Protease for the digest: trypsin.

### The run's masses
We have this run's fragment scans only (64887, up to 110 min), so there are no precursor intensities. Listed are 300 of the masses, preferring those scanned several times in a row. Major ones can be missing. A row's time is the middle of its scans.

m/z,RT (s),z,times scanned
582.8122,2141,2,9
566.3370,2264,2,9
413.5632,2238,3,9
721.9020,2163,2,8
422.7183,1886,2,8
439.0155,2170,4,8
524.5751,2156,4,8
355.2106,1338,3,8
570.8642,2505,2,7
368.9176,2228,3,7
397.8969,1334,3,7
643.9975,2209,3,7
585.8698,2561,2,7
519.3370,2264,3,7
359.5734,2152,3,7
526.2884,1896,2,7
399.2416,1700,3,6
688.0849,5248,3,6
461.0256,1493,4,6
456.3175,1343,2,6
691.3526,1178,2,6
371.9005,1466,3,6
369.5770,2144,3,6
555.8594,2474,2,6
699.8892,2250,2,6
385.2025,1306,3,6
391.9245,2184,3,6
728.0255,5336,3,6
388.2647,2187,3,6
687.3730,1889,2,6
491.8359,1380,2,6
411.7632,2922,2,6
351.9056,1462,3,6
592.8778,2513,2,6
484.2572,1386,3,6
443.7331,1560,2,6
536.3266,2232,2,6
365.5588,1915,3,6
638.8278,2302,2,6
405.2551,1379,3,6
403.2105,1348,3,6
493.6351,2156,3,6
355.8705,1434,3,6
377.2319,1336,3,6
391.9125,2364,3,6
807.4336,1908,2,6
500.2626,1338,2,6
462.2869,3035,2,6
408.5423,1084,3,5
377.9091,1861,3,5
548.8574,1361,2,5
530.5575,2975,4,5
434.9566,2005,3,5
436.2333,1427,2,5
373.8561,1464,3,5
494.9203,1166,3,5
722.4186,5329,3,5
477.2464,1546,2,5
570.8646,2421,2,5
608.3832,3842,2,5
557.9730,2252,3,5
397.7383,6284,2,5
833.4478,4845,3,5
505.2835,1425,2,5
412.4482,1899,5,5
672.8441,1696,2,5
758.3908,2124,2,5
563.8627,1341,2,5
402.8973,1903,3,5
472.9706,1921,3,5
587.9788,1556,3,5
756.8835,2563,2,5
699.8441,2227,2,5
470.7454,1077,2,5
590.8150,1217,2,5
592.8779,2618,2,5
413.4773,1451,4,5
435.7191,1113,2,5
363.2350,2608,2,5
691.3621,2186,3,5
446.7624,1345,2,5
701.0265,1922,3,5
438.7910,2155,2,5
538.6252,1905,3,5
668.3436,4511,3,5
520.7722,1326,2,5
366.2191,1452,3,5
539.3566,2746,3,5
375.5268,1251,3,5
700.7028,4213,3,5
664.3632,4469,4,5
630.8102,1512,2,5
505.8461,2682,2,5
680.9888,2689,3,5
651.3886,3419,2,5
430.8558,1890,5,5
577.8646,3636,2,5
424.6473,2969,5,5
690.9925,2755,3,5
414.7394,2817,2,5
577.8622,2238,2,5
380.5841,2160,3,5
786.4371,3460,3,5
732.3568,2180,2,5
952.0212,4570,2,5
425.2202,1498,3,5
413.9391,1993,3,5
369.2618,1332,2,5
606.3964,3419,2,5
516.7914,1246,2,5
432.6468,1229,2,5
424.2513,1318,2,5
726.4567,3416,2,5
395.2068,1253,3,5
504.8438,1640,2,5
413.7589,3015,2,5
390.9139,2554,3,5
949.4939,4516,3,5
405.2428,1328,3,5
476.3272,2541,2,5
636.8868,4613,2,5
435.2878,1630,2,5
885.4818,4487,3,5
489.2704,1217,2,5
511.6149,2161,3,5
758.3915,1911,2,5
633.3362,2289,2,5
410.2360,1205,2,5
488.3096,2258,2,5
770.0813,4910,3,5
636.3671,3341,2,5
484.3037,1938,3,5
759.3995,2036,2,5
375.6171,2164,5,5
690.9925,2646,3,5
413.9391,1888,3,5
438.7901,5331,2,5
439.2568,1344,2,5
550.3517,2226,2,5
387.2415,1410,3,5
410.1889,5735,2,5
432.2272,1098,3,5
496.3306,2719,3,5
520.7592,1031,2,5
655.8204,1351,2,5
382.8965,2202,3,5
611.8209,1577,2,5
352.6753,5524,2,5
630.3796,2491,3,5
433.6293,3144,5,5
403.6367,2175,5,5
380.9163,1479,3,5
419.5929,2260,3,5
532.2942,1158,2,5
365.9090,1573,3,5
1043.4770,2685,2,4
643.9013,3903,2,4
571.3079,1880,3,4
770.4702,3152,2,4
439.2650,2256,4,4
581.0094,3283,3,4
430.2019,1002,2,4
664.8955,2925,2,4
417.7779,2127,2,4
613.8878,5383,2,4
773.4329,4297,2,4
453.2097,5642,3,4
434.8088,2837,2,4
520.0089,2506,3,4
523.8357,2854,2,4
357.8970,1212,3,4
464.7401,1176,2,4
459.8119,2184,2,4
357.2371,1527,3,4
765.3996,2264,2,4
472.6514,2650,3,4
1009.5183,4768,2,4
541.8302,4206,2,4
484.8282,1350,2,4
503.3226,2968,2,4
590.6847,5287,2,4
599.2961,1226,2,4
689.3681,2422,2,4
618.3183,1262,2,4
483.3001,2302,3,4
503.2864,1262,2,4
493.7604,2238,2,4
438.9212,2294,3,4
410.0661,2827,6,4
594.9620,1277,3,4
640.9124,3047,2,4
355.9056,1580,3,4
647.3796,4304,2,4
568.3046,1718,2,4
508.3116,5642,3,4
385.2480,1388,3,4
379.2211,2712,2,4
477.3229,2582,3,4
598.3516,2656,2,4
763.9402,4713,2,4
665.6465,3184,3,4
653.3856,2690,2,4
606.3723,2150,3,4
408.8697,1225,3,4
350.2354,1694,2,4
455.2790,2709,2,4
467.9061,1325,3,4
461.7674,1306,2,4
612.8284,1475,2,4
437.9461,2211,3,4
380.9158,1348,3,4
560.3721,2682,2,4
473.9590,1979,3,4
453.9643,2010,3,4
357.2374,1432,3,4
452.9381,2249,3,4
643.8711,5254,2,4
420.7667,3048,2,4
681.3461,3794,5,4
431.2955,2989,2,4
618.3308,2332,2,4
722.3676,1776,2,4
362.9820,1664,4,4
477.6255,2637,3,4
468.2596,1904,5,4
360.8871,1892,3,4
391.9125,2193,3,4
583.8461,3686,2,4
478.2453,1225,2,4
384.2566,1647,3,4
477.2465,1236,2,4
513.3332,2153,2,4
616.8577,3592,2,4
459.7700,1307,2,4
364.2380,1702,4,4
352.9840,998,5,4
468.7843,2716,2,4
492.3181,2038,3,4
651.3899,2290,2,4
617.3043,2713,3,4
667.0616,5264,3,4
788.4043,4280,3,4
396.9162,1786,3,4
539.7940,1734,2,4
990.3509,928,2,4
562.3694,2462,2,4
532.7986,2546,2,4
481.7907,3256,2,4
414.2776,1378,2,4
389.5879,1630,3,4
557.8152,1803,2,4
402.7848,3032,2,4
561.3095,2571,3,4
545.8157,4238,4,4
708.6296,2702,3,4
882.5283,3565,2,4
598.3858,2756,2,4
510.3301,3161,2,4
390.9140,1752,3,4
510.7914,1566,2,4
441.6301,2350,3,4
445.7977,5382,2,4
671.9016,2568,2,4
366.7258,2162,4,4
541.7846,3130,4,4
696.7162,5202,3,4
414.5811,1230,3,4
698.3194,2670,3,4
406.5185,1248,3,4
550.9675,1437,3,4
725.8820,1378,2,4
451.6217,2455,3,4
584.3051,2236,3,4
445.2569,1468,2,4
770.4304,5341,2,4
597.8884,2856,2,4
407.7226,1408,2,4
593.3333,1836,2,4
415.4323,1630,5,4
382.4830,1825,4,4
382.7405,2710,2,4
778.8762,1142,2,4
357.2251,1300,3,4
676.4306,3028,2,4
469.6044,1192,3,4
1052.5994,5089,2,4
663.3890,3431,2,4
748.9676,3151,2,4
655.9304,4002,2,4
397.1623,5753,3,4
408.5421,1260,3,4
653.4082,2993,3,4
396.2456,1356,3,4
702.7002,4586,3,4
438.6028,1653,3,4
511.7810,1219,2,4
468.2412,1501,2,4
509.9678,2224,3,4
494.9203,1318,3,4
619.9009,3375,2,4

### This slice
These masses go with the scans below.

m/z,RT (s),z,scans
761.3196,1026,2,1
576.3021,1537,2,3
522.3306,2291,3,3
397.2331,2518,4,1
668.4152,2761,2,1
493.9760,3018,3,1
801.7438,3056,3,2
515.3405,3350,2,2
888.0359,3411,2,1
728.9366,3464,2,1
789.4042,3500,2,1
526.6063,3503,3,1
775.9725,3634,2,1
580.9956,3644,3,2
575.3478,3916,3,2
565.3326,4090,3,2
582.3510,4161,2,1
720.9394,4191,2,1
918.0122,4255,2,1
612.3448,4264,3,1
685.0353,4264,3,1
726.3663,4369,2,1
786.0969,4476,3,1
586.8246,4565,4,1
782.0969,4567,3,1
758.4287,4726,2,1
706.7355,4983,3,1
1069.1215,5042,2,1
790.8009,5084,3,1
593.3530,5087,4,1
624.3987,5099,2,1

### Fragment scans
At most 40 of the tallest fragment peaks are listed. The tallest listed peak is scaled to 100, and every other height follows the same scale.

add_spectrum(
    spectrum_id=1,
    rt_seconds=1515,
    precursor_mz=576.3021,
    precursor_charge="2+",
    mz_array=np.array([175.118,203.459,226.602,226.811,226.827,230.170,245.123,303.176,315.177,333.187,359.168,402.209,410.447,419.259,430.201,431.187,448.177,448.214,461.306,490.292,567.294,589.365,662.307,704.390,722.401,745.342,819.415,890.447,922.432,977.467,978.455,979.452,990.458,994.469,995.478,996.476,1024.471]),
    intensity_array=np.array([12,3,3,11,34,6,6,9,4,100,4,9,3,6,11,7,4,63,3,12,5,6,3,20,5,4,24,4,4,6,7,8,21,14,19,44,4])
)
Annotation:
m/z 175.118: y(1) +R
m/z 333.187: y(3) +AS
m/z 448.214: y(4) +N(deam)
m/z 662.307: y(6) +VD
m/z 419.259: b(1) +(tmtpro)-N
m/z 490.292: b(2) +A
m/z 589.365: b(3) +V
m/z 704.390: b(4) +D
m/z 819.415: b(5) +N(deam)
m/z 890.447: b(6) +A
m/z 977.467: b(7) +S
m/z 245.123: y(2)-17
m/z 315.177: y(3)-18
m/z 430.201: y(4)-18
m/z 431.187: y(4)-17
m/z 567.294: parent-18^2
Best candidate: (tmtpro)-NAVDN(deam)ASR (prob. 99%)

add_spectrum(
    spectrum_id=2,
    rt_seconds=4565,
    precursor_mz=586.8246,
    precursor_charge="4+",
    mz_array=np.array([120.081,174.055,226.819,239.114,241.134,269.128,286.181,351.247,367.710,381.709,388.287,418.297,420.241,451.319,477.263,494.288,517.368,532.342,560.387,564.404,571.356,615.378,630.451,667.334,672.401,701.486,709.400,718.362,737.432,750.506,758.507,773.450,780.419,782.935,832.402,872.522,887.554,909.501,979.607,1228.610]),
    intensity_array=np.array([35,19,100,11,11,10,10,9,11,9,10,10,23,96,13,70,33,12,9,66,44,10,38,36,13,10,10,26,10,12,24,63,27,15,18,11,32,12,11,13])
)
Annotation:
m/z 451.319: y(1) +K(tmtpro)
m/z 564.404: y(2) +L
m/z 750.506: y(4) +SV
m/z 979.607: y(6) +TQ
m/z 709.400: y(10)^2
m/z 782.935: y(11)^2 +F
m/z 420.241: b(1) +(tmtpro)-D
m/z 477.263: b(2) +G
m/z 667.334: b(3) +W(kyn)
m/z 780.419: b(4) +L
m/z 1228.610: b(8)
m/z 832.402: b(12)-18^2
m/z 120.081: immonium F
Best candidate: (tmtpro)-DGW(kyn)LFTAEHTQSVLK(tmtpro) (prob. 90%)

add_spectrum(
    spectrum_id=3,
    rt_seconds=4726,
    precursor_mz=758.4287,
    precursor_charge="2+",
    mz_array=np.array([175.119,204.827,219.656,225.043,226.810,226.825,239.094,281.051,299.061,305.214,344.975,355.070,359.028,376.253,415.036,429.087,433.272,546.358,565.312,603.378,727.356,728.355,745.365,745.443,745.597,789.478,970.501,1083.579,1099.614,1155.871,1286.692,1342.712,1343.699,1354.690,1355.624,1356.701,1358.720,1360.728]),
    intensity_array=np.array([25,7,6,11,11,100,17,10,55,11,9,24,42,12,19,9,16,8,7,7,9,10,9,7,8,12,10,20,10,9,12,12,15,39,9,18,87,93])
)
Annotation:
m/z 175.119: y(1) +R
m/z 970.501: y(8)
m/z 1083.579: y(9) +L
m/z 433.272: b(1) +(tmtpro)-Q
m/z 546.358: b(2) +L
m/z 603.378: b(3) +G
m/z 789.478: b(5) +VS
m/z 1099.614: b(7) +YF
m/z 305.214: whole tag
Best candidate: (tmtpro)-QLGVSYFLER (prob. 90%)

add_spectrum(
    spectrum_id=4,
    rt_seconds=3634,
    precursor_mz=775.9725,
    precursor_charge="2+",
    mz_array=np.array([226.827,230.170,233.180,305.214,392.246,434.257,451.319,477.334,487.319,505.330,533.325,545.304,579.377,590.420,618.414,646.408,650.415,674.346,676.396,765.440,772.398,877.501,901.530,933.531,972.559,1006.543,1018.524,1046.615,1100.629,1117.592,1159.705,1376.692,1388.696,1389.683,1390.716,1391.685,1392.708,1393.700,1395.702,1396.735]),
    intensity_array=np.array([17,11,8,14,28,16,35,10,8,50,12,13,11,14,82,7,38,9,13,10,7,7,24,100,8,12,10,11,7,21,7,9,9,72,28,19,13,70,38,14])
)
Annotation:
m/z 451.319: y(1) +K(tmtpro)
m/z 579.377: y(2) +Q
m/z 650.415: y(3) +A
m/z 765.440: y(4) +D
m/z 933.531: y(6) +PA
m/z 1046.615: y(7) +L
m/z 1159.705: y(8) +L
m/z 392.246: b(1) +(tmtpro)-S
m/z 505.330: b(2) +L
m/z 618.414: b(3) +L
m/z 901.530: b(6) +PAD
m/z 972.559: b(7) +A
m/z 1100.629: b(8) +Q
m/z 487.319: b(2)-18
m/z 477.334: a(2)
m/z 590.420: a(3)
m/z 305.214: whole tag
Best candidate: (tmtpro)-SLLPADAQK(tmtpro) (prob. 99%)

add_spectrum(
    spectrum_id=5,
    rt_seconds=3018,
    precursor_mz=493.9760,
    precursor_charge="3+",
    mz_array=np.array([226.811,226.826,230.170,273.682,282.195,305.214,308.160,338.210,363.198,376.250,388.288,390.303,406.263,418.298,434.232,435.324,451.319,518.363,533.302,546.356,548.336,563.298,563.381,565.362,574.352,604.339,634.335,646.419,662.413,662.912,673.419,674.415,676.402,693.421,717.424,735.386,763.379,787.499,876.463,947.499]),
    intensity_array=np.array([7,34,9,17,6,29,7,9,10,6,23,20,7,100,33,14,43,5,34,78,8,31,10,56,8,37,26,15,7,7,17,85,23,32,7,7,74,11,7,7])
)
Annotation:
m/z 451.319: y(1) +K(tmtpro)
m/z 565.362: y(2) +N
m/z 693.421: y(3) +Q
m/z 418.298: b(1) +(tmtpro)-I
m/z 546.356: b(2) +Q
m/z 674.415: b(3) +Q
m/z 787.499: b(4) +I
m/z 548.336: y(2)-17
m/z 390.303: a(1)
m/z 518.363: a(2)
m/z 646.419: a(3)
m/z 305.214: whole tag
Best candidate: (tmtpro)-IQQIQNK(tmtpro) (prob. 99%)
Probable co-eluting peptide: (tmtpro)-EEAELAVASTR (3+, m/z 493.94): y(3) 363.198, y(4) 434.232, y(5) 533.302, b(2) 563.298, y(6) 604.339, b(3) 634.335, y(7) 717.424, b(4) 763.379, b(5) 876.463, b(6) 947.499

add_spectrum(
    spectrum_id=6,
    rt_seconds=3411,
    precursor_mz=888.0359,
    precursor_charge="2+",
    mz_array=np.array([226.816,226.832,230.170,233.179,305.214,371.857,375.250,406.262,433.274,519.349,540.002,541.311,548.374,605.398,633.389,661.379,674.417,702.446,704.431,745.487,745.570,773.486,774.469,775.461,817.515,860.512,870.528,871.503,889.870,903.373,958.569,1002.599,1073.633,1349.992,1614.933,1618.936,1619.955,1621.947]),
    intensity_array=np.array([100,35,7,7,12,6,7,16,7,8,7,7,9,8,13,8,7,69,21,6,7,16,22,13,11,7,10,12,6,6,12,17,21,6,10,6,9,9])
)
Annotation:
m/z 548.374: y(2) +PK(tmtpro)
m/z 605.398: y(3) +G
m/z 702.446: y(4) +P
m/z 773.486: y(5) +A
m/z 958.569: y(7) +GQ
m/z 406.262: b(1) +(tmtpro)-T
m/z 519.349: b(2) +I
m/z 633.389: b(3) +N
m/z 704.431: b(4) +A
m/z 817.515: b(5) +I
m/z 1002.599: b(7) +GQ
m/z 1073.633: b(8) +A
m/z 305.214: whole tag
Best candidate: (tmtpro)-TINAIGQAPGPK(tmtpro) (prob. 99%)

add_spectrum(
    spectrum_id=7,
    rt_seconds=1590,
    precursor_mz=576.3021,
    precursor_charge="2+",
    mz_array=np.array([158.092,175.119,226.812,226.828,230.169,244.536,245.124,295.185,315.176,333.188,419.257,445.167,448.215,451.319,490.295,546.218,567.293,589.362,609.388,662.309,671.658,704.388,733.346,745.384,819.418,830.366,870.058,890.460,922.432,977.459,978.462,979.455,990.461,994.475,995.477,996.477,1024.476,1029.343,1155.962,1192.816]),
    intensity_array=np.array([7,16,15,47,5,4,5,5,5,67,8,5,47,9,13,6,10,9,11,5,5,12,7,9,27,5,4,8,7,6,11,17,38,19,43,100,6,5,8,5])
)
Same precursor as scan 1. Recurring here: scan 1's b(3), b(4), b(5), b(6), y(1), y(3), y(4) and y(6).
Annotation:
m/z 175.119: y(1) +R
m/z 333.188: y(3) +AS
m/z 448.215: y(4) +N(deam)
m/z 662.309: y(6) +VD
m/z 733.346: y(7) +A
m/z 419.257: b(1) +(tmtpro)-N
m/z 490.295: b(2) +A
m/z 589.362: b(3) +V
m/z 704.388: b(4) +D
m/z 819.418: b(5) +N(deam)
m/z 890.460: b(6) +A
m/z 158.092: y(1)-17
m/z 245.124: y(2)-17
m/z 315.176: y(3)-18
m/z 546.218: y(5)-17
m/z 567.293: parent-18^2
Best candidate: (tmtpro)-NAVDN(deam)ASR (prob. 99%)

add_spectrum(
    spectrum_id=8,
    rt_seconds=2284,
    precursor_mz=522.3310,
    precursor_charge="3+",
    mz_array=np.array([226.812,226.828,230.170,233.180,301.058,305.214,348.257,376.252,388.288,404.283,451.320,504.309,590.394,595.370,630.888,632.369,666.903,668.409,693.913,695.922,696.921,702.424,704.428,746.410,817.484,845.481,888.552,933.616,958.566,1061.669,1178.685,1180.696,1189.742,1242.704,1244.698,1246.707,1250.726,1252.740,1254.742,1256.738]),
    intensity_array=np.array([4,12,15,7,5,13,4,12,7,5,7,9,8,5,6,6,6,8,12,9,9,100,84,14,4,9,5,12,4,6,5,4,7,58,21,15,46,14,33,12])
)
Annotation:
m/z 933.616: y(6)
m/z 1061.669: y(7) +Q
m/z 1189.742: y(8) +Q
m/z 595.370: y(8)^2
m/z 376.252: b(1) +(tmtpro)-A
m/z 504.309: b(2) +Q
m/z 632.369: b(3) +Q
m/z 746.410: b(5) +GG
m/z 845.481: b(6) +V
m/z 958.566: b(7) +L
m/z 590.394: y(2)-17
m/z 348.257: a(1)
m/z 817.484: a(6)
m/z 305.214: whole tag
Best candidate: (tmtpro)-AQQGGVLK(tmtpro)R (prob. 99%)

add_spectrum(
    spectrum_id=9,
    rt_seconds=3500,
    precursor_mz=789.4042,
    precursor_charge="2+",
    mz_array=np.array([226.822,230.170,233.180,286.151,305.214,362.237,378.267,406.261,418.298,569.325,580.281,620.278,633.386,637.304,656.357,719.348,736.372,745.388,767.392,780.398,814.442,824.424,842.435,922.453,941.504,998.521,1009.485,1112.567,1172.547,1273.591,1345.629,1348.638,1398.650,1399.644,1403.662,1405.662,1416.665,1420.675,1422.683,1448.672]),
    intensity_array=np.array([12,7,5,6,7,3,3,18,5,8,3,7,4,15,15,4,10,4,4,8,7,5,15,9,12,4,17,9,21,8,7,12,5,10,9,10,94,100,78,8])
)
Annotation:
m/z 580.281: y(5)
m/z 637.304: y(6) +G
m/z 736.372: y(7) +V
m/z 922.453: y(8) +W
m/z 1009.485: y(9) +S
m/z 1172.547: y(10) +Y
m/z 406.261: b(1) +(tmtpro)-T
m/z 569.325: b(2) +Y
m/z 656.357: b(3) +S
m/z 842.435: b(4) +W
m/z 941.504: b(5) +V
m/z 998.521: b(6) +G
m/z 1112.567: b(8) +GG
m/z 286.151: y(2)-17
m/z 620.278: y(6)-17
m/z 719.348: y(7)-17
m/z 824.424: b(4)-18
m/z 378.267: a(1)
m/z 814.442: a(4)
m/z 780.398: parent-18^2
m/z 305.214: whole tag
Best candidate: (tmtpro)-TYSWVGGGYQR (prob. 99%)

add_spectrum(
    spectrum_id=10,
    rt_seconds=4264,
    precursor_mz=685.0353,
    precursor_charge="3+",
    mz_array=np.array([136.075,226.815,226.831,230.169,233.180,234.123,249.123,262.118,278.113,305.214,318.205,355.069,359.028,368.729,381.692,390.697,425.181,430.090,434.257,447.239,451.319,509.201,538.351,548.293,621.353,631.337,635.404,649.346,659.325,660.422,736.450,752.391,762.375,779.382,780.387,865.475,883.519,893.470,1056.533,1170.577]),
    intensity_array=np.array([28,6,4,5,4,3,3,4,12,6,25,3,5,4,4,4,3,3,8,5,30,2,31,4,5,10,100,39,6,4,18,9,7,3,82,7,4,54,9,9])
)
Annotation:
m/z 451.319: y(1) +K(tmtpro)
m/z 538.351: y(2) +S
m/z 635.404: y(3) +P
m/z 318.205: y(3)^2
m/z 736.450: y(4) +T
m/z 368.729: y(4)^2
m/z 883.519: y(5) +F
m/z 434.257: b(1) +(tmtpro)-E
m/z 649.346: b(4) +GGT
m/z 780.387: b(5) +M
m/z 893.470: b(6) +I
m/z 1056.533: b(7) +Y
m/z 1170.577: b(8) +N
m/z 631.337: b(4)-18
m/z 762.375: b(5)-18
m/z 621.353: a(4)
m/z 752.391: a(5)
m/z 865.475: a(6)
m/z 234.123: int NF-28
m/z 249.123: int FT
m/z 262.118: int NF
m/z 278.113: int YN
m/z 425.181: int YNF
m/z 136.075: immonium Y
m/z 305.214: whole tag
Best candidate: (tmtpro)-EGGTMIYNFTPSK(tmtpro) (prob. 99%)

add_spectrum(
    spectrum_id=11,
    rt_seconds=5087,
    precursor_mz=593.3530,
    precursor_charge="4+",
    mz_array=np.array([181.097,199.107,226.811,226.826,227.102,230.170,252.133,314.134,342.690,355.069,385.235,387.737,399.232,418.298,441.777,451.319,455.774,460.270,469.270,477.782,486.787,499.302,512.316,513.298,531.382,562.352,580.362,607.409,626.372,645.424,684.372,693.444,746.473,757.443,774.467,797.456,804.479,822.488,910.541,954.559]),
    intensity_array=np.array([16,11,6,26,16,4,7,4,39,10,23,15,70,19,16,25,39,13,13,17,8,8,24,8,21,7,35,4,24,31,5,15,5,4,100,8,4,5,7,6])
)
Annotation:
m/z 451.319: y(1) +K(tmtpro)
m/z 580.362: y(2) +E
m/z 693.444: y(3) +I
m/z 822.488: y(4) +E
m/z 460.270: y(5)^2 +P
m/z 684.372: b(4)
m/z 342.690: b(4)^2
m/z 797.456: b(5) +L
m/z 399.232: b(5)^2
m/z 910.541: b(6) +I
m/z 455.774: b(6)^2
m/z 512.316: b(7)^2 +L
m/z 626.372: b(9)^2 +LD
m/z 562.352: y(2)-18
m/z 804.479: y(4)-18
m/z 199.107: int PE-28
m/z 227.102: int PE
m/z 314.134: int SPE
Best candidate: (tmtpro)-HGANLILLDISPEIEK(tmtpro) (prob. 99%)

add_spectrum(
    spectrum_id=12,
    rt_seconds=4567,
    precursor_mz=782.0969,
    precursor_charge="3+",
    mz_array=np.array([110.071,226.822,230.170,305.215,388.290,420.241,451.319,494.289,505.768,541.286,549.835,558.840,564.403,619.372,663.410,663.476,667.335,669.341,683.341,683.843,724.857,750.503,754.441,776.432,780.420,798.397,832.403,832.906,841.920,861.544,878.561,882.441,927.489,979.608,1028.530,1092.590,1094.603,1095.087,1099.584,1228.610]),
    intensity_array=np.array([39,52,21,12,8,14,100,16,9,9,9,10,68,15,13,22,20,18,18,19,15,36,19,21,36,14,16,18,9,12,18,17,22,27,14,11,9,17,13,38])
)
The same neutral mass as scan 2, in a different charge state and at about the same time. The peaks in common include scan 2's b(1), b(3), b(4), b(8), y(1), y(2), y(4) and y(6).
Annotation:
m/z 451.319: y(1) +K(tmtpro)
m/z 564.403: y(2) +L
m/z 663.476: y(3) +V
m/z 750.503: y(4) +S
m/z 878.561: y(5) +Q
m/z 979.608: y(6) +T
m/z 558.840: y(7)^2 +H
m/z 420.241: b(1) +(tmtpro)-D
m/z 667.335: b(3) +GW(kyn)
m/z 780.420: b(4) +L
m/z 927.489: b(5) +F
m/z 1028.530: b(6) +T
m/z 1228.610: b(8) +AE
m/z 683.341: b(9)^2 +H
m/z 549.835: y(7)-18^2
m/z 724.857: b(10)-18^2
m/z 832.403: b(12)-18^2
m/z 110.071: immonium H
m/z 305.215: whole tag
m/z 683.843: b(9)^2 isotope
m/z 832.906: b(12)-18^2 isotope
Best candidate: (tmtpro)-DGW(kyn)LFTAEHTQSVLK(tmtpro) (prob. 90%)

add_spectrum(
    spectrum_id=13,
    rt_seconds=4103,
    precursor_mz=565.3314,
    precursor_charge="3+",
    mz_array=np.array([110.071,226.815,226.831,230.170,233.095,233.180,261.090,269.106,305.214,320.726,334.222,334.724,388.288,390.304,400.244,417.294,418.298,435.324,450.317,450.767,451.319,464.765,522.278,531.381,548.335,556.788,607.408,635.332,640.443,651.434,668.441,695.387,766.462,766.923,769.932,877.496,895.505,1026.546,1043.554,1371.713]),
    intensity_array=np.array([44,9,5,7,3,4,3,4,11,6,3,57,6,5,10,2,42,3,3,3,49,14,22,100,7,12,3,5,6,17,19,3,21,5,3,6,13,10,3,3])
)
Annotation:
m/z 451.319: y(1) +K(tmtpro)
m/z 651.434: y(3) +SL
m/z 766.462: y(4) +D
m/z 895.505: y(5) +E
m/z 1026.546: y(6) +M
m/z 418.298: b(1) +(tmtpro)-L
m/z 531.381: b(2) +L
m/z 668.441: b(3) +H
m/z 334.724: b(3)^2
m/z 400.244: b(4)^2 +M
m/z 464.765: b(5)^2 +E
m/z 1043.554: b(6) +D
m/z 522.278: b(6)^2
m/z 877.496: y(5)-18
m/z 556.788: b(7)-18^2
m/z 390.304: a(1)
m/z 640.443: a(3)
m/z 233.095: int ME-28
m/z 261.090: int ME
m/z 269.106: int HM
m/z 110.071: immonium H
m/z 305.214: whole tag
Best candidate: (tmtpro)-LLHMEDSLK(tmtpro) (prob. 99%)

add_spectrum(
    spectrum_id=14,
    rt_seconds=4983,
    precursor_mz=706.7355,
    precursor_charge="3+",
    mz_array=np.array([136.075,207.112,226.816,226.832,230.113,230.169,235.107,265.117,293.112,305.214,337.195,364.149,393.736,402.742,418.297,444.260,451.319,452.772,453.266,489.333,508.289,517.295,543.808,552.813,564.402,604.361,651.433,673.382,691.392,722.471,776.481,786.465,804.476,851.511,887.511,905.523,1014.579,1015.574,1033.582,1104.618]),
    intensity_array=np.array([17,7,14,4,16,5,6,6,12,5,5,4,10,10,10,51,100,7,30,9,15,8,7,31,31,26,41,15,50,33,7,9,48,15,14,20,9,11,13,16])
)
Annotation:
m/z 451.319: y(1) +K(tmtpro)
m/z 564.402: y(2) +I
m/z 651.433: y(3) +S
m/z 722.471: y(4) +A
m/z 851.511: y(5) +E
m/z 1014.579: y(6) +Y
m/z 418.297: b(1) +(tmtpro)-L
m/z 489.333: b(2) +A
m/z 604.361: b(3) +D
m/z 691.392: b(4) +S
m/z 804.476: b(5) +L
m/z 905.523: b(6) +T
m/z 1033.582: b(7) +Q
m/z 1104.618: b(8) +A
m/z 673.382: b(4)-18
m/z 786.465: b(5)-18
m/z 887.511: b(6)-18
m/z 1015.574: b(7)-18
m/z 776.481: a(5)
m/z 207.112: int AY-28
m/z 230.113: int TQ
m/z 235.107: int AY
m/z 265.117: int YE-28
m/z 293.112: int YE
m/z 364.149: int AYE
m/z 136.075: immonium Y
m/z 305.214: whole tag
Best candidate: (tmtpro)-LADSLTQAYEASIK(tmtpro) (prob. 60%); alternatively (tmtpro)-IADSLTQAYEASIK(tmtpro) (prob. 35%)

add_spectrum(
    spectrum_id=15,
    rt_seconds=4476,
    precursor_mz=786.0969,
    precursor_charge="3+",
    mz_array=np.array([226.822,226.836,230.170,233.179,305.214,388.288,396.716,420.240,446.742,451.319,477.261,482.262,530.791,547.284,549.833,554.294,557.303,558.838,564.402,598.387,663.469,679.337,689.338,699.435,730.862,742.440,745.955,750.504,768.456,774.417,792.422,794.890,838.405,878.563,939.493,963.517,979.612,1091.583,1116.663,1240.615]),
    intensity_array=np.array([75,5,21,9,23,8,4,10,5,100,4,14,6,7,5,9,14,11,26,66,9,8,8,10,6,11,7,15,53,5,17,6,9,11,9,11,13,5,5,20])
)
Against scan 2, this peptide measures about 12.00 Da heavier. Recurring here: scan 2's b(1), b(2), y(1), y(2), y(4) and y(6). Shifted by that mass: that scan's b(3) to 679.337, b(4) to 792.422, b(8) to 1240.615.
Annotation:
m/z 451.319: y(1) +K(tmtpro)
m/z 564.402: y(2) +L
m/z 663.469: y(3) +V
m/z 750.504: y(4) +S
m/z 878.563: y(5) +Q
m/z 979.612: y(6) +T
m/z 1116.663: y(7) +H
m/z 558.838: y(7)^2
m/z 420.240: b(1) +(tmtpro)-D
m/z 477.261: b(2) +G
m/z 679.337: b(3) +W(ox)
m/z 792.422: b(4) +L
m/z 939.493: b(5) +F
m/z 1240.615: b(8) +TAE
m/z 689.338: b(9)^2 +H
m/z 549.833: y(7)-18^2
m/z 730.862: b(10)-18^2
m/z 794.890: b(11)-18^2
m/z 838.405: b(12)-18^2
m/z 305.214: whole tag
Best candidate: (tmtpro)-DGW(ox)LFTAEHTQSVLK(tmtpro) (prob. 90%)

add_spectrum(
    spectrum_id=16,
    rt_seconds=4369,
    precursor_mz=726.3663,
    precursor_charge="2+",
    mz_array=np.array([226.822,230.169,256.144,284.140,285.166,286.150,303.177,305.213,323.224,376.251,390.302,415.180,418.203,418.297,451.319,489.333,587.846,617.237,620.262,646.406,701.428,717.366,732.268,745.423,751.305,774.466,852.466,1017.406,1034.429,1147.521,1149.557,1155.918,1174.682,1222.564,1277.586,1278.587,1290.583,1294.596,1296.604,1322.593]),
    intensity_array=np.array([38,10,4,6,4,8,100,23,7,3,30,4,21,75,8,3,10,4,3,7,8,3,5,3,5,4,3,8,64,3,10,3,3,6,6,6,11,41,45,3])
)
Annotation:
m/z 303.177: y(2) +QR
m/z 418.203: y(3) +D
m/z 620.262: y(5) +SD
m/z 751.305: y(6) +M
m/z 1034.429: y(8) +PW
m/z 418.297: b(1) +(tmtpro)-L
m/z 701.428: b(3) +PW
m/z 1149.557: b(7)
m/z 285.166: y(2)-18
m/z 286.150: y(2)-17
m/z 1017.406: y(8)-17
m/z 390.302: a(1)
m/z 717.366: parent-18^2
m/z 256.144: int PW-28
m/z 284.140: int PW
m/z 415.180: int PWM
m/z 617.237: int PWMSD
m/z 732.268: int PWMSDD
m/z 305.213: whole tag
Best candidate: (tmtpro)-LPWMSDDQR (prob. 99%)

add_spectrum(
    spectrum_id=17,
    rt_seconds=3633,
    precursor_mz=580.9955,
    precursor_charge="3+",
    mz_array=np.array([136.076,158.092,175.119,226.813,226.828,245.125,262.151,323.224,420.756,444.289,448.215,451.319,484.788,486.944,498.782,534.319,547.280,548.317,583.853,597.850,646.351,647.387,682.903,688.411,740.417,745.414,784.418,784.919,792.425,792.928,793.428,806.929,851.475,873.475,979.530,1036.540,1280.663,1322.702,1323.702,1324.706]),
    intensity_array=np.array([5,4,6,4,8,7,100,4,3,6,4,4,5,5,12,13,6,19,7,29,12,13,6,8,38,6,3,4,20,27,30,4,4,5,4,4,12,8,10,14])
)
Annotation:
m/z 175.119: y(1) +R
m/z 262.151: y(2) +S
m/z 448.215: y(4) +AD
m/z 547.280: y(5) +V
m/z 646.351: y(6) +V
m/z 745.414: y(7) +V
m/z 873.475: y(8) +Q
m/z 1036.540: y(9) +Y
m/z 1280.663: y(11) +PF
m/z 498.782: b(5)^2
m/z 548.317: b(6)^2 +V
m/z 597.850: b(7)^2 +V
m/z 647.387: b(8)^2 +V
m/z 682.903: b(9)^2 +A
m/z 740.417: b(10)^2 +D
m/z 158.092: y(1)-17
m/z 245.125: y(2)-17
m/z 688.411: b(3)-17
m/z 851.475: b(4)-17
m/z 979.530: b(5)-17
m/z 136.076: immonium Y
Best candidate: (tmtpro)-RPFYQVVVADSR (prob. 99%)

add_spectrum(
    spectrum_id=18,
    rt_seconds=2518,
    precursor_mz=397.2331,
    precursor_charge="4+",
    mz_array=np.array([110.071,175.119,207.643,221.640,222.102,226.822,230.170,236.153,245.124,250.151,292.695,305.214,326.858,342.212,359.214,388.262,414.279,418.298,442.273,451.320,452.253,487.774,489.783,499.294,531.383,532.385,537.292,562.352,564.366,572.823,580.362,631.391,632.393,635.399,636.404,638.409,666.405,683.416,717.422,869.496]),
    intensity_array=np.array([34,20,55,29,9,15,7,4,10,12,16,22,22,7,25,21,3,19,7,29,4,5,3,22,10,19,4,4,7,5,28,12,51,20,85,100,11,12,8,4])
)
Annotation:
m/z 451.320: y(1) +K(tmtpro)
m/z 580.362: y(2) +E
m/z 717.422: y(3) +H
m/z 359.214: y(3)^2
m/z 452.253: y(4)^2 +W
m/z 487.774: y(5)^2 +A
m/z 572.823: y(7)^2 +GI
m/z 442.273: b(1) +(tmtpro)-H
m/z 221.640: b(1)^2
m/z 499.294: b(2) +G
m/z 250.151: b(2)^2
m/z 683.416: b(4) +IA
m/z 342.212: b(4)^2
m/z 869.496: b(5) +W
m/z 562.352: y(2)-18
m/z 414.279: a(1)
m/z 110.071: immonium H
m/z 305.214: whole tag
Best candidate: (tmtpro)-HGIAWHEK(tmtpro) (prob. 99%)

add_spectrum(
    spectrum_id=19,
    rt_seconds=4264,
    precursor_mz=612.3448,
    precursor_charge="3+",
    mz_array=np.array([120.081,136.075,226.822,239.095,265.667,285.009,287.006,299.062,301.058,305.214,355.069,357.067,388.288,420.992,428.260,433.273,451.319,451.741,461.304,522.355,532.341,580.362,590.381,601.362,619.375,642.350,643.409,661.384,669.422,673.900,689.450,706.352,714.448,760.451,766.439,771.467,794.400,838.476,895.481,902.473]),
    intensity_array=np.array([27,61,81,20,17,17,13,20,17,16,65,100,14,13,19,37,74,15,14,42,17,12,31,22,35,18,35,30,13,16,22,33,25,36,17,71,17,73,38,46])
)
Annotation:
m/z 451.319: y(1) +K(tmtpro)
m/z 522.355: y(2) +A
m/z 669.422: y(3) +F
m/z 461.304: b(2) +(tmtpro)-GV
m/z 532.341: b(3) +A
m/z 619.375: b(4) +S
m/z 766.439: b(5) +F
m/z 895.481: b(6) +E
m/z 601.362: b(4)-18
m/z 120.081: immonium F
m/z 305.214: whole tag
Best candidate: (tmtpro)-GVASFEPSSFAK(tmtpro) (prob. 99%)

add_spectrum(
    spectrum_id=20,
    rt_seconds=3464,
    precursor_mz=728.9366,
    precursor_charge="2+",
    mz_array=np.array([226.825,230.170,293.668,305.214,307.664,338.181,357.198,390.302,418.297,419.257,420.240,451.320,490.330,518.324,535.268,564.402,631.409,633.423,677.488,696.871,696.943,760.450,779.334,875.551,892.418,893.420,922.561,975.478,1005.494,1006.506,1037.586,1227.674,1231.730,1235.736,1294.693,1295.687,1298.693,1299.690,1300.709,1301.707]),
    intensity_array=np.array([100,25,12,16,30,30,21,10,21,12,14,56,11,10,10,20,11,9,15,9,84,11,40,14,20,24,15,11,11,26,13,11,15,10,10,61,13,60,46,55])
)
Annotation:
m/z 451.320: y(1) +K(tmtpro)
m/z 419.257: b(1) +(tmtpro)-N
m/z 518.324: b(2) +V
m/z 631.409: b(3) +I
m/z 760.450: b(4) +E
m/z 633.423: y(3)-64
m/z 875.551: y(5)-64
m/z 490.330: a(2)
m/z 696.943: parent-64^2
m/z 305.214: whole tag
Best candidate: (tmtpro)-NVIEM(ox)VK(tmtpro) (prob. 45%); alternatively (tmtpro)-NVLEM(ox)VK(tmtpro) (prob. 45%)

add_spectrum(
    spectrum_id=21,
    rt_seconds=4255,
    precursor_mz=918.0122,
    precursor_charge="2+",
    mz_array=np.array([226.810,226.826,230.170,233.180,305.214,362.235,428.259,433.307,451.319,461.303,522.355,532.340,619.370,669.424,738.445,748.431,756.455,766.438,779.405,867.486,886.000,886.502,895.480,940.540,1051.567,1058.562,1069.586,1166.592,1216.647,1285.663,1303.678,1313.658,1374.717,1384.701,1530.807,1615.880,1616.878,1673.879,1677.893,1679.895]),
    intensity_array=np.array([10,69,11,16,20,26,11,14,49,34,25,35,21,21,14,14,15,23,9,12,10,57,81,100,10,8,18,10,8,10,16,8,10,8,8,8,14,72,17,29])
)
The same neutral mass as scan 19, in a different charge state and at about the same time. The peaks in common include that scan's b(2), b(3), b(4), b(5), b(6), y(1), y(2) and y(3).
Annotation:
m/z 451.319: y(1) +K(tmtpro)
m/z 522.355: y(2) +A
m/z 669.424: y(3) +F
m/z 756.455: y(4) +S
m/z 940.540: y(6) +PS
m/z 1069.586: y(7) +E
m/z 1216.647: y(8) +F
m/z 1303.678: y(9) +S
m/z 1374.717: y(10) +A
m/z 362.235: b(1) +(tmtpro)-G
m/z 461.303: b(2) +V
m/z 532.340: b(3) +A
m/z 619.370: b(4) +S
m/z 766.438: b(5) +F
m/z 895.480: b(6) +E
m/z 1166.592: b(9) +PSS
m/z 1313.658: b(10) +F
m/z 1384.701: b(11) +A
m/z 738.445: y(4)-18
m/z 1051.567: y(7)-18
m/z 1285.663: y(9)-18
m/z 748.431: b(5)-18
m/z 433.307: a(2)
m/z 867.486: a(6)
m/z 305.214: whole tag
Best candidate: (tmtpro)-GVASFEPSSFAK(tmtpro) (prob. 99%)

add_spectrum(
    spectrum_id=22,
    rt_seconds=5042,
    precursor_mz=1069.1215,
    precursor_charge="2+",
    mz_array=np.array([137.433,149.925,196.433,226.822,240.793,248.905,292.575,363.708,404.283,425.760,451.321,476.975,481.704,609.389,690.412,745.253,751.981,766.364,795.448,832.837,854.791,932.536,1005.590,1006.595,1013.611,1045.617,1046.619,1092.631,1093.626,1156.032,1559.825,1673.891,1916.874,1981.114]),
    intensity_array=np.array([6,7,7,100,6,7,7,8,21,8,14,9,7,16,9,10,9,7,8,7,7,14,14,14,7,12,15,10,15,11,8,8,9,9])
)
Annotation:
m/z 451.321: y(1) +K(tmtpro)
m/z 609.389: y(3) +AS
m/z 795.448: y(5) +AD
m/z 1005.590: y(7) +PL
m/z 1092.631: y(8) +S
m/z 404.283: b(1) +(tmtpro)-V
m/z 690.412: b(4) +SAQ
m/z 932.536: b(6) +EL
m/z 1045.617: b(7) +L
m/z 1006.595: y(7) isotope
m/z 1046.619: b(7) isotope
Best candidate: (tmtpro)-VSAQELLSPLADASK(tmtpro) (prob. 99%)

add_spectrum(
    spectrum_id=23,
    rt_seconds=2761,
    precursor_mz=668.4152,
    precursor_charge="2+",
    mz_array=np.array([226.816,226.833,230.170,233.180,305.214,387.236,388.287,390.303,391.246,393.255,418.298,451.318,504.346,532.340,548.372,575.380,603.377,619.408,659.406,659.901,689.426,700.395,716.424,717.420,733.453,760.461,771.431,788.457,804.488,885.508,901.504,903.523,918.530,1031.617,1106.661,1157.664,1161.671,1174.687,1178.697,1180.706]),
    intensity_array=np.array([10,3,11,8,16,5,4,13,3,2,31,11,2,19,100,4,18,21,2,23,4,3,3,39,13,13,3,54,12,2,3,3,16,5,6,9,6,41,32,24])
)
Annotation:
m/z 451.318: y(1) +K(tmtpro)
m/z 548.372: y(2) +P
m/z 619.408: y(3) +A
m/z 733.453: y(4) +N
m/z 804.488: y(5) +A
m/z 918.530: y(6) +N
m/z 418.298: b(1) +(tmtpro)-L
m/z 532.340: b(2) +N
m/z 603.377: b(3) +A
m/z 717.420: b(4) +N
m/z 788.457: b(5) +A
m/z 885.508: b(6) +P
m/z 716.424: y(4)-17
m/z 901.504: y(6)-17
m/z 700.395: b(4)-17
m/z 771.431: b(5)-17
m/z 390.303: a(1)
m/z 504.346: a(2)
m/z 575.380: a(3)
m/z 689.426: a(4)
m/z 760.461: a(5)
m/z 659.406: parent-18^2
m/z 659.901: parent-17^2
m/z 305.214: whole tag
Best candidate: (tmtpro)-LNANAPK(tmtpro) (prob. 99%)

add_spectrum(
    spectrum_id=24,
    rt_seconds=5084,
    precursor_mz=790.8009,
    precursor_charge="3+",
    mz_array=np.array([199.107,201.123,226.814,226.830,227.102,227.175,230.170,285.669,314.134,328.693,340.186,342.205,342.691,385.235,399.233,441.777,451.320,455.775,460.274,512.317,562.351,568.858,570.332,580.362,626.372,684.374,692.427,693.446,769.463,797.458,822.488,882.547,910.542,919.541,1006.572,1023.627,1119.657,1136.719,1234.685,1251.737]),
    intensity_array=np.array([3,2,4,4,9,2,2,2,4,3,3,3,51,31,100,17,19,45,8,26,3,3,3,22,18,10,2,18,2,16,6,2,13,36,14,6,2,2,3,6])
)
Same neutral mass as scan 11, in a different charge state and at about the same time. Recurring here: that scan's b(6)^2, b(7)^2, b(9)^2, y(1), y(2), y(3), y(4) and y(5)^2.
Annotation:
m/z 451.320: y(1) +K(tmtpro)
m/z 580.362: y(2) +E
m/z 693.446: y(3) +I
m/z 822.488: y(4) +E
m/z 919.541: y(5) +P
m/z 460.274: y(5)^2
m/z 1006.572: y(6) +S
m/z 1119.657: y(7) +I
m/z 1234.685: y(8) +D
m/z 570.332: b(3) +(tmtpro)-HGA
m/z 285.669: b(3)^2
m/z 684.374: b(4) +N
m/z 342.691: b(4)^2
m/z 797.458: b(5) +L
m/z 399.233: b(5)^2
m/z 910.542: b(6) +I
m/z 455.775: b(6)^2
m/z 1023.627: b(7) +L
m/z 512.317: b(7)^2
m/z 1136.719: b(8) +L
m/z 568.858: b(8)^2
m/z 1251.737: b(9) +D
m/z 626.372: b(9)^2
m/z 562.351: y(2)-18
m/z 769.463: a(5)
m/z 882.547: a(6)
m/z 199.107: int PE-28
m/z 201.123: int IS
m/z 227.102: int PE
m/z 227.175: int LI
m/z 314.134: int SPE
m/z 340.186: int PEI
m/z 342.205: int LLD
Best candidate: (tmtpro)-HGANLILLDISPEIEK(tmtpro) (prob. 99%)

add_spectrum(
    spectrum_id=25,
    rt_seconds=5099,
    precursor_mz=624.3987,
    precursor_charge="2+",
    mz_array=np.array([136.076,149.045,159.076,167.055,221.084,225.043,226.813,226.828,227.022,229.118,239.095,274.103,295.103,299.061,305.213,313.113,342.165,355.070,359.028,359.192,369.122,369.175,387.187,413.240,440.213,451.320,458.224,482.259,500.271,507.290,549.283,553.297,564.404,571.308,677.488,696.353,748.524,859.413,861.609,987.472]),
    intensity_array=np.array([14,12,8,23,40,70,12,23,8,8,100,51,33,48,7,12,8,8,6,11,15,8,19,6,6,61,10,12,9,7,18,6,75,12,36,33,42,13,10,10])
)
Annotation:
m/z 451.320: y(1) +K(tmtpro)
m/z 564.404: y(2) +L
m/z 677.488: y(3) +I
m/z 748.524: y(4) +A
m/z 861.609: y(5) +L
m/z 159.076: b(2) +SA
m/z 274.103: b(3) +D
m/z 387.187: b(4) +L
m/z 500.271: b(5) +L
m/z 571.308: b(6) +A
m/z 369.175: b(4)-18
m/z 482.259: b(5)-18
m/z 553.297: b(6)-18
m/z 359.192: a(4)
m/z 413.240: int ADLL
m/z 305.213: whole tag
Best candidate: SADLLAILK(tmtpro) (prob. 99%)

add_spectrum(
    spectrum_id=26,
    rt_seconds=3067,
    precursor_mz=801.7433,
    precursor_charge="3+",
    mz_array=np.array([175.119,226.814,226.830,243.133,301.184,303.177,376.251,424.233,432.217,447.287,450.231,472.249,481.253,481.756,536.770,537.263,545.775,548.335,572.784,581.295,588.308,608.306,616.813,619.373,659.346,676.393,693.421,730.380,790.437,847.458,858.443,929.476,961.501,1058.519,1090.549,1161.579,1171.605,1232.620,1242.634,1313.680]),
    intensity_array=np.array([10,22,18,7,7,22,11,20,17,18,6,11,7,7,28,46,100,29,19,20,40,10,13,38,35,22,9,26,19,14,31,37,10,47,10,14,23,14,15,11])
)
Annotation:
m/z 175.119: y(1) +R
m/z 303.177: y(2) +Q
m/z 432.217: y(3) +E
m/z 588.308: y(5) +GV
m/z 659.346: y(6) +A
m/z 730.380: y(7) +A
m/z 858.443: y(8) +Q
m/z 929.476: y(9) +A
m/z 1058.519: y(10) +E
m/z 1171.605: y(11) +I
m/z 1242.634: y(12) +A
m/z 1313.680: y(13) +A
m/z 376.251: b(1) +(tmtpro)-A
m/z 447.287: b(2) +A
m/z 548.335: b(3) +T
m/z 619.373: b(4) +A
m/z 676.393: b(5) +G
m/z 790.437: b(6) +N
m/z 847.458: b(7) +G
m/z 961.501: b(8) +N
m/z 1090.549: b(9) +E
m/z 1161.579: b(10) +A
m/z 1232.620: b(11) +A
m/z 243.133: int IE
Best candidate: (tmtpro)-AATAGNGNEAAIEAQAAGVEQR (prob. 99%)

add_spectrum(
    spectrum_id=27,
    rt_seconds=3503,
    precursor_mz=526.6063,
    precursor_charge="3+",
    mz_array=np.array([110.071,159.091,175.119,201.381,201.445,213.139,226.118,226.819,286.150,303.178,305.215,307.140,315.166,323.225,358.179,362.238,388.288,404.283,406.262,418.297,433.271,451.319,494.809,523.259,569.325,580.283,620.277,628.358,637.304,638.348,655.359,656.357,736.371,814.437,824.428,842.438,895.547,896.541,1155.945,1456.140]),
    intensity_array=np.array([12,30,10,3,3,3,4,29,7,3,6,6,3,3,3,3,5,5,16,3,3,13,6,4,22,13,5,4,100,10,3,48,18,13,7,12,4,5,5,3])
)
Same neutral mass as scan 9, at another charge and at about the same time. Recurring here: scan 9's b(1), b(2), b(3), b(4), y(5), y(6) and y(7).
Annotation:
m/z 175.119: y(1) +R
m/z 303.178: y(2) +Q
m/z 523.259: y(4) +GY
m/z 580.283: y(5) +G
m/z 637.304: y(6) +G
m/z 736.371: y(7) +V
m/z 406.262: b(1) +(tmtpro)-T
m/z 569.325: b(2) +Y
m/z 656.357: b(3) +S
m/z 842.438: b(4) +W
m/z 286.150: y(2)-17
m/z 620.277: y(6)-17
m/z 638.348: b(3)-18
m/z 824.428: b(4)-18
m/z 628.358: a(3)
m/z 814.437: a(4)
m/z 159.091: immonium W
m/z 305.215: whole tag
Best candidate: (tmtpro)-TYSWVGGGYQR (prob. 99%)

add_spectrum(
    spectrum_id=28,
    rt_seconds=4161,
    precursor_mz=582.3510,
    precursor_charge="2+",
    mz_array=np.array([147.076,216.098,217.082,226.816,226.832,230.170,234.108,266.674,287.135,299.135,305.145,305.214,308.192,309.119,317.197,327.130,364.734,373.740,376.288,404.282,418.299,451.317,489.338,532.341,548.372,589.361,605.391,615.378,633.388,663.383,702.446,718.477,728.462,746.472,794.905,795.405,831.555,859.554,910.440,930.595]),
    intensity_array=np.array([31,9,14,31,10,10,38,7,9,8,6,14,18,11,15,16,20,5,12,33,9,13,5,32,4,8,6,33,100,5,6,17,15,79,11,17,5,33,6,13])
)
Annotation:
m/z 147.076: y(1) +Q
m/z 234.108: y(2) +S
m/z 305.145: y(3) +A
m/z 404.282: b(1) +(tmtpro)-V
m/z 532.341: b(2) +Q
m/z 633.388: b(3) +T
m/z 746.472: b(4) +L
m/z 859.554: b(5) +L
m/z 930.595: b(6) +A
m/z 216.098: y(2)-18
m/z 217.082: y(2)-17
m/z 287.135: y(3)-18
m/z 615.378: b(3)-18
m/z 728.462: b(4)-18
m/z 376.288: a(1)
m/z 605.391: a(3)
m/z 718.477: a(4)
m/z 305.214: whole tag
Best candidate: (tmtpro)-VQTLLASQ (prob. 99%)

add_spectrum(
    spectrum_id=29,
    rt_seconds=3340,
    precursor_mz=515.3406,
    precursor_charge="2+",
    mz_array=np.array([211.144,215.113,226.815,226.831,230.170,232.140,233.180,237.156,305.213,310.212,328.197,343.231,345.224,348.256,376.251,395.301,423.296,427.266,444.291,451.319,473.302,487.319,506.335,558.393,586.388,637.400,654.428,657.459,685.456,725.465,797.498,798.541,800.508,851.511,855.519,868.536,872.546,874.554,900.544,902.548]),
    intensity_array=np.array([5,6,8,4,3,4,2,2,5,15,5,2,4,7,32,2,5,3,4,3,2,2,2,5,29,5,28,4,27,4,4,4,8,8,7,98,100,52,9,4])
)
Annotation:
m/z 232.140: y(2) +GR
m/z 345.224: y(3) +I
m/z 444.291: y(4) +V
m/z 654.428: y(6) +PI
m/z 376.251: b(1) +(tmtpro)-A
m/z 473.302: b(2) +P
m/z 586.388: b(3) +I
m/z 685.456: b(4) +V
m/z 798.541: b(5) +I
m/z 215.113: y(2)-17
m/z 328.197: y(3)-17
m/z 427.266: y(4)-17
m/z 637.400: y(6)-17
m/z 348.256: a(1)
m/z 558.393: a(3)
m/z 657.459: a(4)
m/z 506.335: parent-18^2
m/z 310.212: int PIV
m/z 423.296: int PIVI
m/z 305.213: whole tag
Best candidate: (tmtpro)-APIVIGR (prob. 99%)

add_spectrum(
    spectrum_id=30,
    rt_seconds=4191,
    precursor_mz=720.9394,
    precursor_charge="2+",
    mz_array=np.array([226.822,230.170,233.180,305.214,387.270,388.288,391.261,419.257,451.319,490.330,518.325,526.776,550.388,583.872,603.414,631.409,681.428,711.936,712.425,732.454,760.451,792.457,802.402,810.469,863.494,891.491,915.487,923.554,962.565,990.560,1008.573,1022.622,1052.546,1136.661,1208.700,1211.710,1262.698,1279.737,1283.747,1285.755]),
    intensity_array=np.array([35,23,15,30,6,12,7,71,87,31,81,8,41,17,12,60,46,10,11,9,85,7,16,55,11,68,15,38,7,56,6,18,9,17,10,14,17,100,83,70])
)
Annotation:
m/z 451.319: y(1) +K(tmtpro)
m/z 550.388: y(2) +V
m/z 681.428: y(3) +M
m/z 810.469: y(4) +E
m/z 923.554: y(5) +I
m/z 1022.622: y(6) +V
m/z 419.257: b(1) +(tmtpro)-N
m/z 518.325: b(2) +V
m/z 631.409: b(3) +I
m/z 760.451: b(4) +E
m/z 891.491: b(5) +M
m/z 990.560: b(6) +V
m/z 792.457: y(4)-18
m/z 391.261: a(1)
m/z 490.330: a(2)
m/z 603.414: a(3)
m/z 732.454: a(4)
m/z 863.494: a(5)
m/z 962.565: a(6)
m/z 711.936: parent-18^2
m/z 712.425: parent-17^2
m/z 305.214: whole tag
Best candidate: (tmtpro)-NVIEMVK(tmtpro) (prob. 50%); alternatively (tmtpro)-NVLEMVK(tmtpro) (prob. 50%)

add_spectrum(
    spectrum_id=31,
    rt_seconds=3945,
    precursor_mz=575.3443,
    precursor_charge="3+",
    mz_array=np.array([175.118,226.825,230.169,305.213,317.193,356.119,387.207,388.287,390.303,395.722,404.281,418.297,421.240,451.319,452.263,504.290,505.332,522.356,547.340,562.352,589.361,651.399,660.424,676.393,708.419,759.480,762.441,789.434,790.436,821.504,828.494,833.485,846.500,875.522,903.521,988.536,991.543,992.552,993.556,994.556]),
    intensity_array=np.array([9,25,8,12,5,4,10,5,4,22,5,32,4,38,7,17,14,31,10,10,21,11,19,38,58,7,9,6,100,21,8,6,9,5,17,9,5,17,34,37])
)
Annotation:
m/z 451.319: y(1) +K(tmtpro)
m/z 522.356: y(2) +A
m/z 651.399: y(3) +E
m/z 708.419: y(4) +G
m/z 821.504: y(5) +L
m/z 418.297: b(1) +(tmtpro)-I
m/z 505.332: b(2) +S
m/z 562.352: b(3) +G
m/z 676.393: b(4) +N
m/z 790.436: b(5) +N
m/z 903.521: b(6) +I
m/z 390.303: a(1)
m/z 762.441: a(5)
m/z 875.522: a(6)
m/z 305.213: whole tag
Best candidate: (tmtpro)-ISGNNILGEAK(tmtpro) (prob. 99%)

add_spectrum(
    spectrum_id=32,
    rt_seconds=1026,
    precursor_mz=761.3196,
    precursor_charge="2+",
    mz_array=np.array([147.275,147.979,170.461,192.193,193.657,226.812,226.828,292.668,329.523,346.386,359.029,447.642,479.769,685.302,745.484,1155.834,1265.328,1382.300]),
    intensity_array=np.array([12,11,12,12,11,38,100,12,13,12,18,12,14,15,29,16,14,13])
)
Annotation: no assignments
Best candidate: no confident match

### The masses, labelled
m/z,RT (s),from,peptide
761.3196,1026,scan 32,no label
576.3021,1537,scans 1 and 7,(tmtpro)-NAVDN(deam)ASR
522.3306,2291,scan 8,(tmtpro)-AQQGGVLK(tmtpro)R
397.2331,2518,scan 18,(tmtpro)-HGIAWHEK(tmtpro)
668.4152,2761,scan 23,(tmtpro)-LNANAPK(tmtpro)
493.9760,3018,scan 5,(tmtpro)-IQQIQNK(tmtpro)
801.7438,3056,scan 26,(tmtpro)-AATAGNGNEAAIEAQAAGVEQR
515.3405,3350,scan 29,(tmtpro)-APIVIGR
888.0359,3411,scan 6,(tmtpro)-TINAIGQAPGPK(tmtpro)
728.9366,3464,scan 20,(tmtpro)-NVIEM(ox)VK(tmtpro) (I or L uncertain)
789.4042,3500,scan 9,(tmtpro)-TYSWVGGGYQR
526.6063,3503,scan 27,(tmtpro)-TYSWVGGGYQR
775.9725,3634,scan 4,(tmtpro)-SLLPADAQK(tmtpro)
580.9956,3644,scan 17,(tmtpro)-RPFYQVVVADSR
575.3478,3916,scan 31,(tmtpro)-ISGNNILGEAK(tmtpro)
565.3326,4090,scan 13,(tmtpro)-LLHMEDSLK(tmtpro)
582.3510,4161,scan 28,(tmtpro)-VQTLLASQ
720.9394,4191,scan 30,(tmtpro)-NVIEMVK(tmtpro) (I or L uncertain)
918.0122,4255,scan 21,(tmtpro)-GVASFEPSSFAK(tmtpro)
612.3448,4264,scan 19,(tmtpro)-GVASFEPSSFAK(tmtpro)
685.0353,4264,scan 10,(tmtpro)-EGGTMIYNFTPSK(tmtpro)
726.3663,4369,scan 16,(tmtpro)-LPWMSDDQR
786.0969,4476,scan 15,(tmtpro)-DGW(ox)LFTAEHTQSVLK(tmtpro)
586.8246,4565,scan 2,(tmtpro)-DGW(kyn)LFTAEHTQSVLK(tmtpro)
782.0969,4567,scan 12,(tmtpro)-DGW(kyn)LFTAEHTQSVLK(tmtpro)
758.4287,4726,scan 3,(tmtpro)-QLGVSYFLER
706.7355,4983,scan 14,(tmtpro)-LADSLTQAYEASIK(tmtpro) (I or L uncertain)
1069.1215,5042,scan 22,(tmtpro)-VSAQELLSPLADASK(tmtpro)
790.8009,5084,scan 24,(tmtpro)-HGANLILLDISPEIEK(tmtpro)
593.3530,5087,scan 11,(tmtpro)-HGANLILLDISPEIEK(tmtpro)
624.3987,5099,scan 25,SADLLAILK(tmtpro)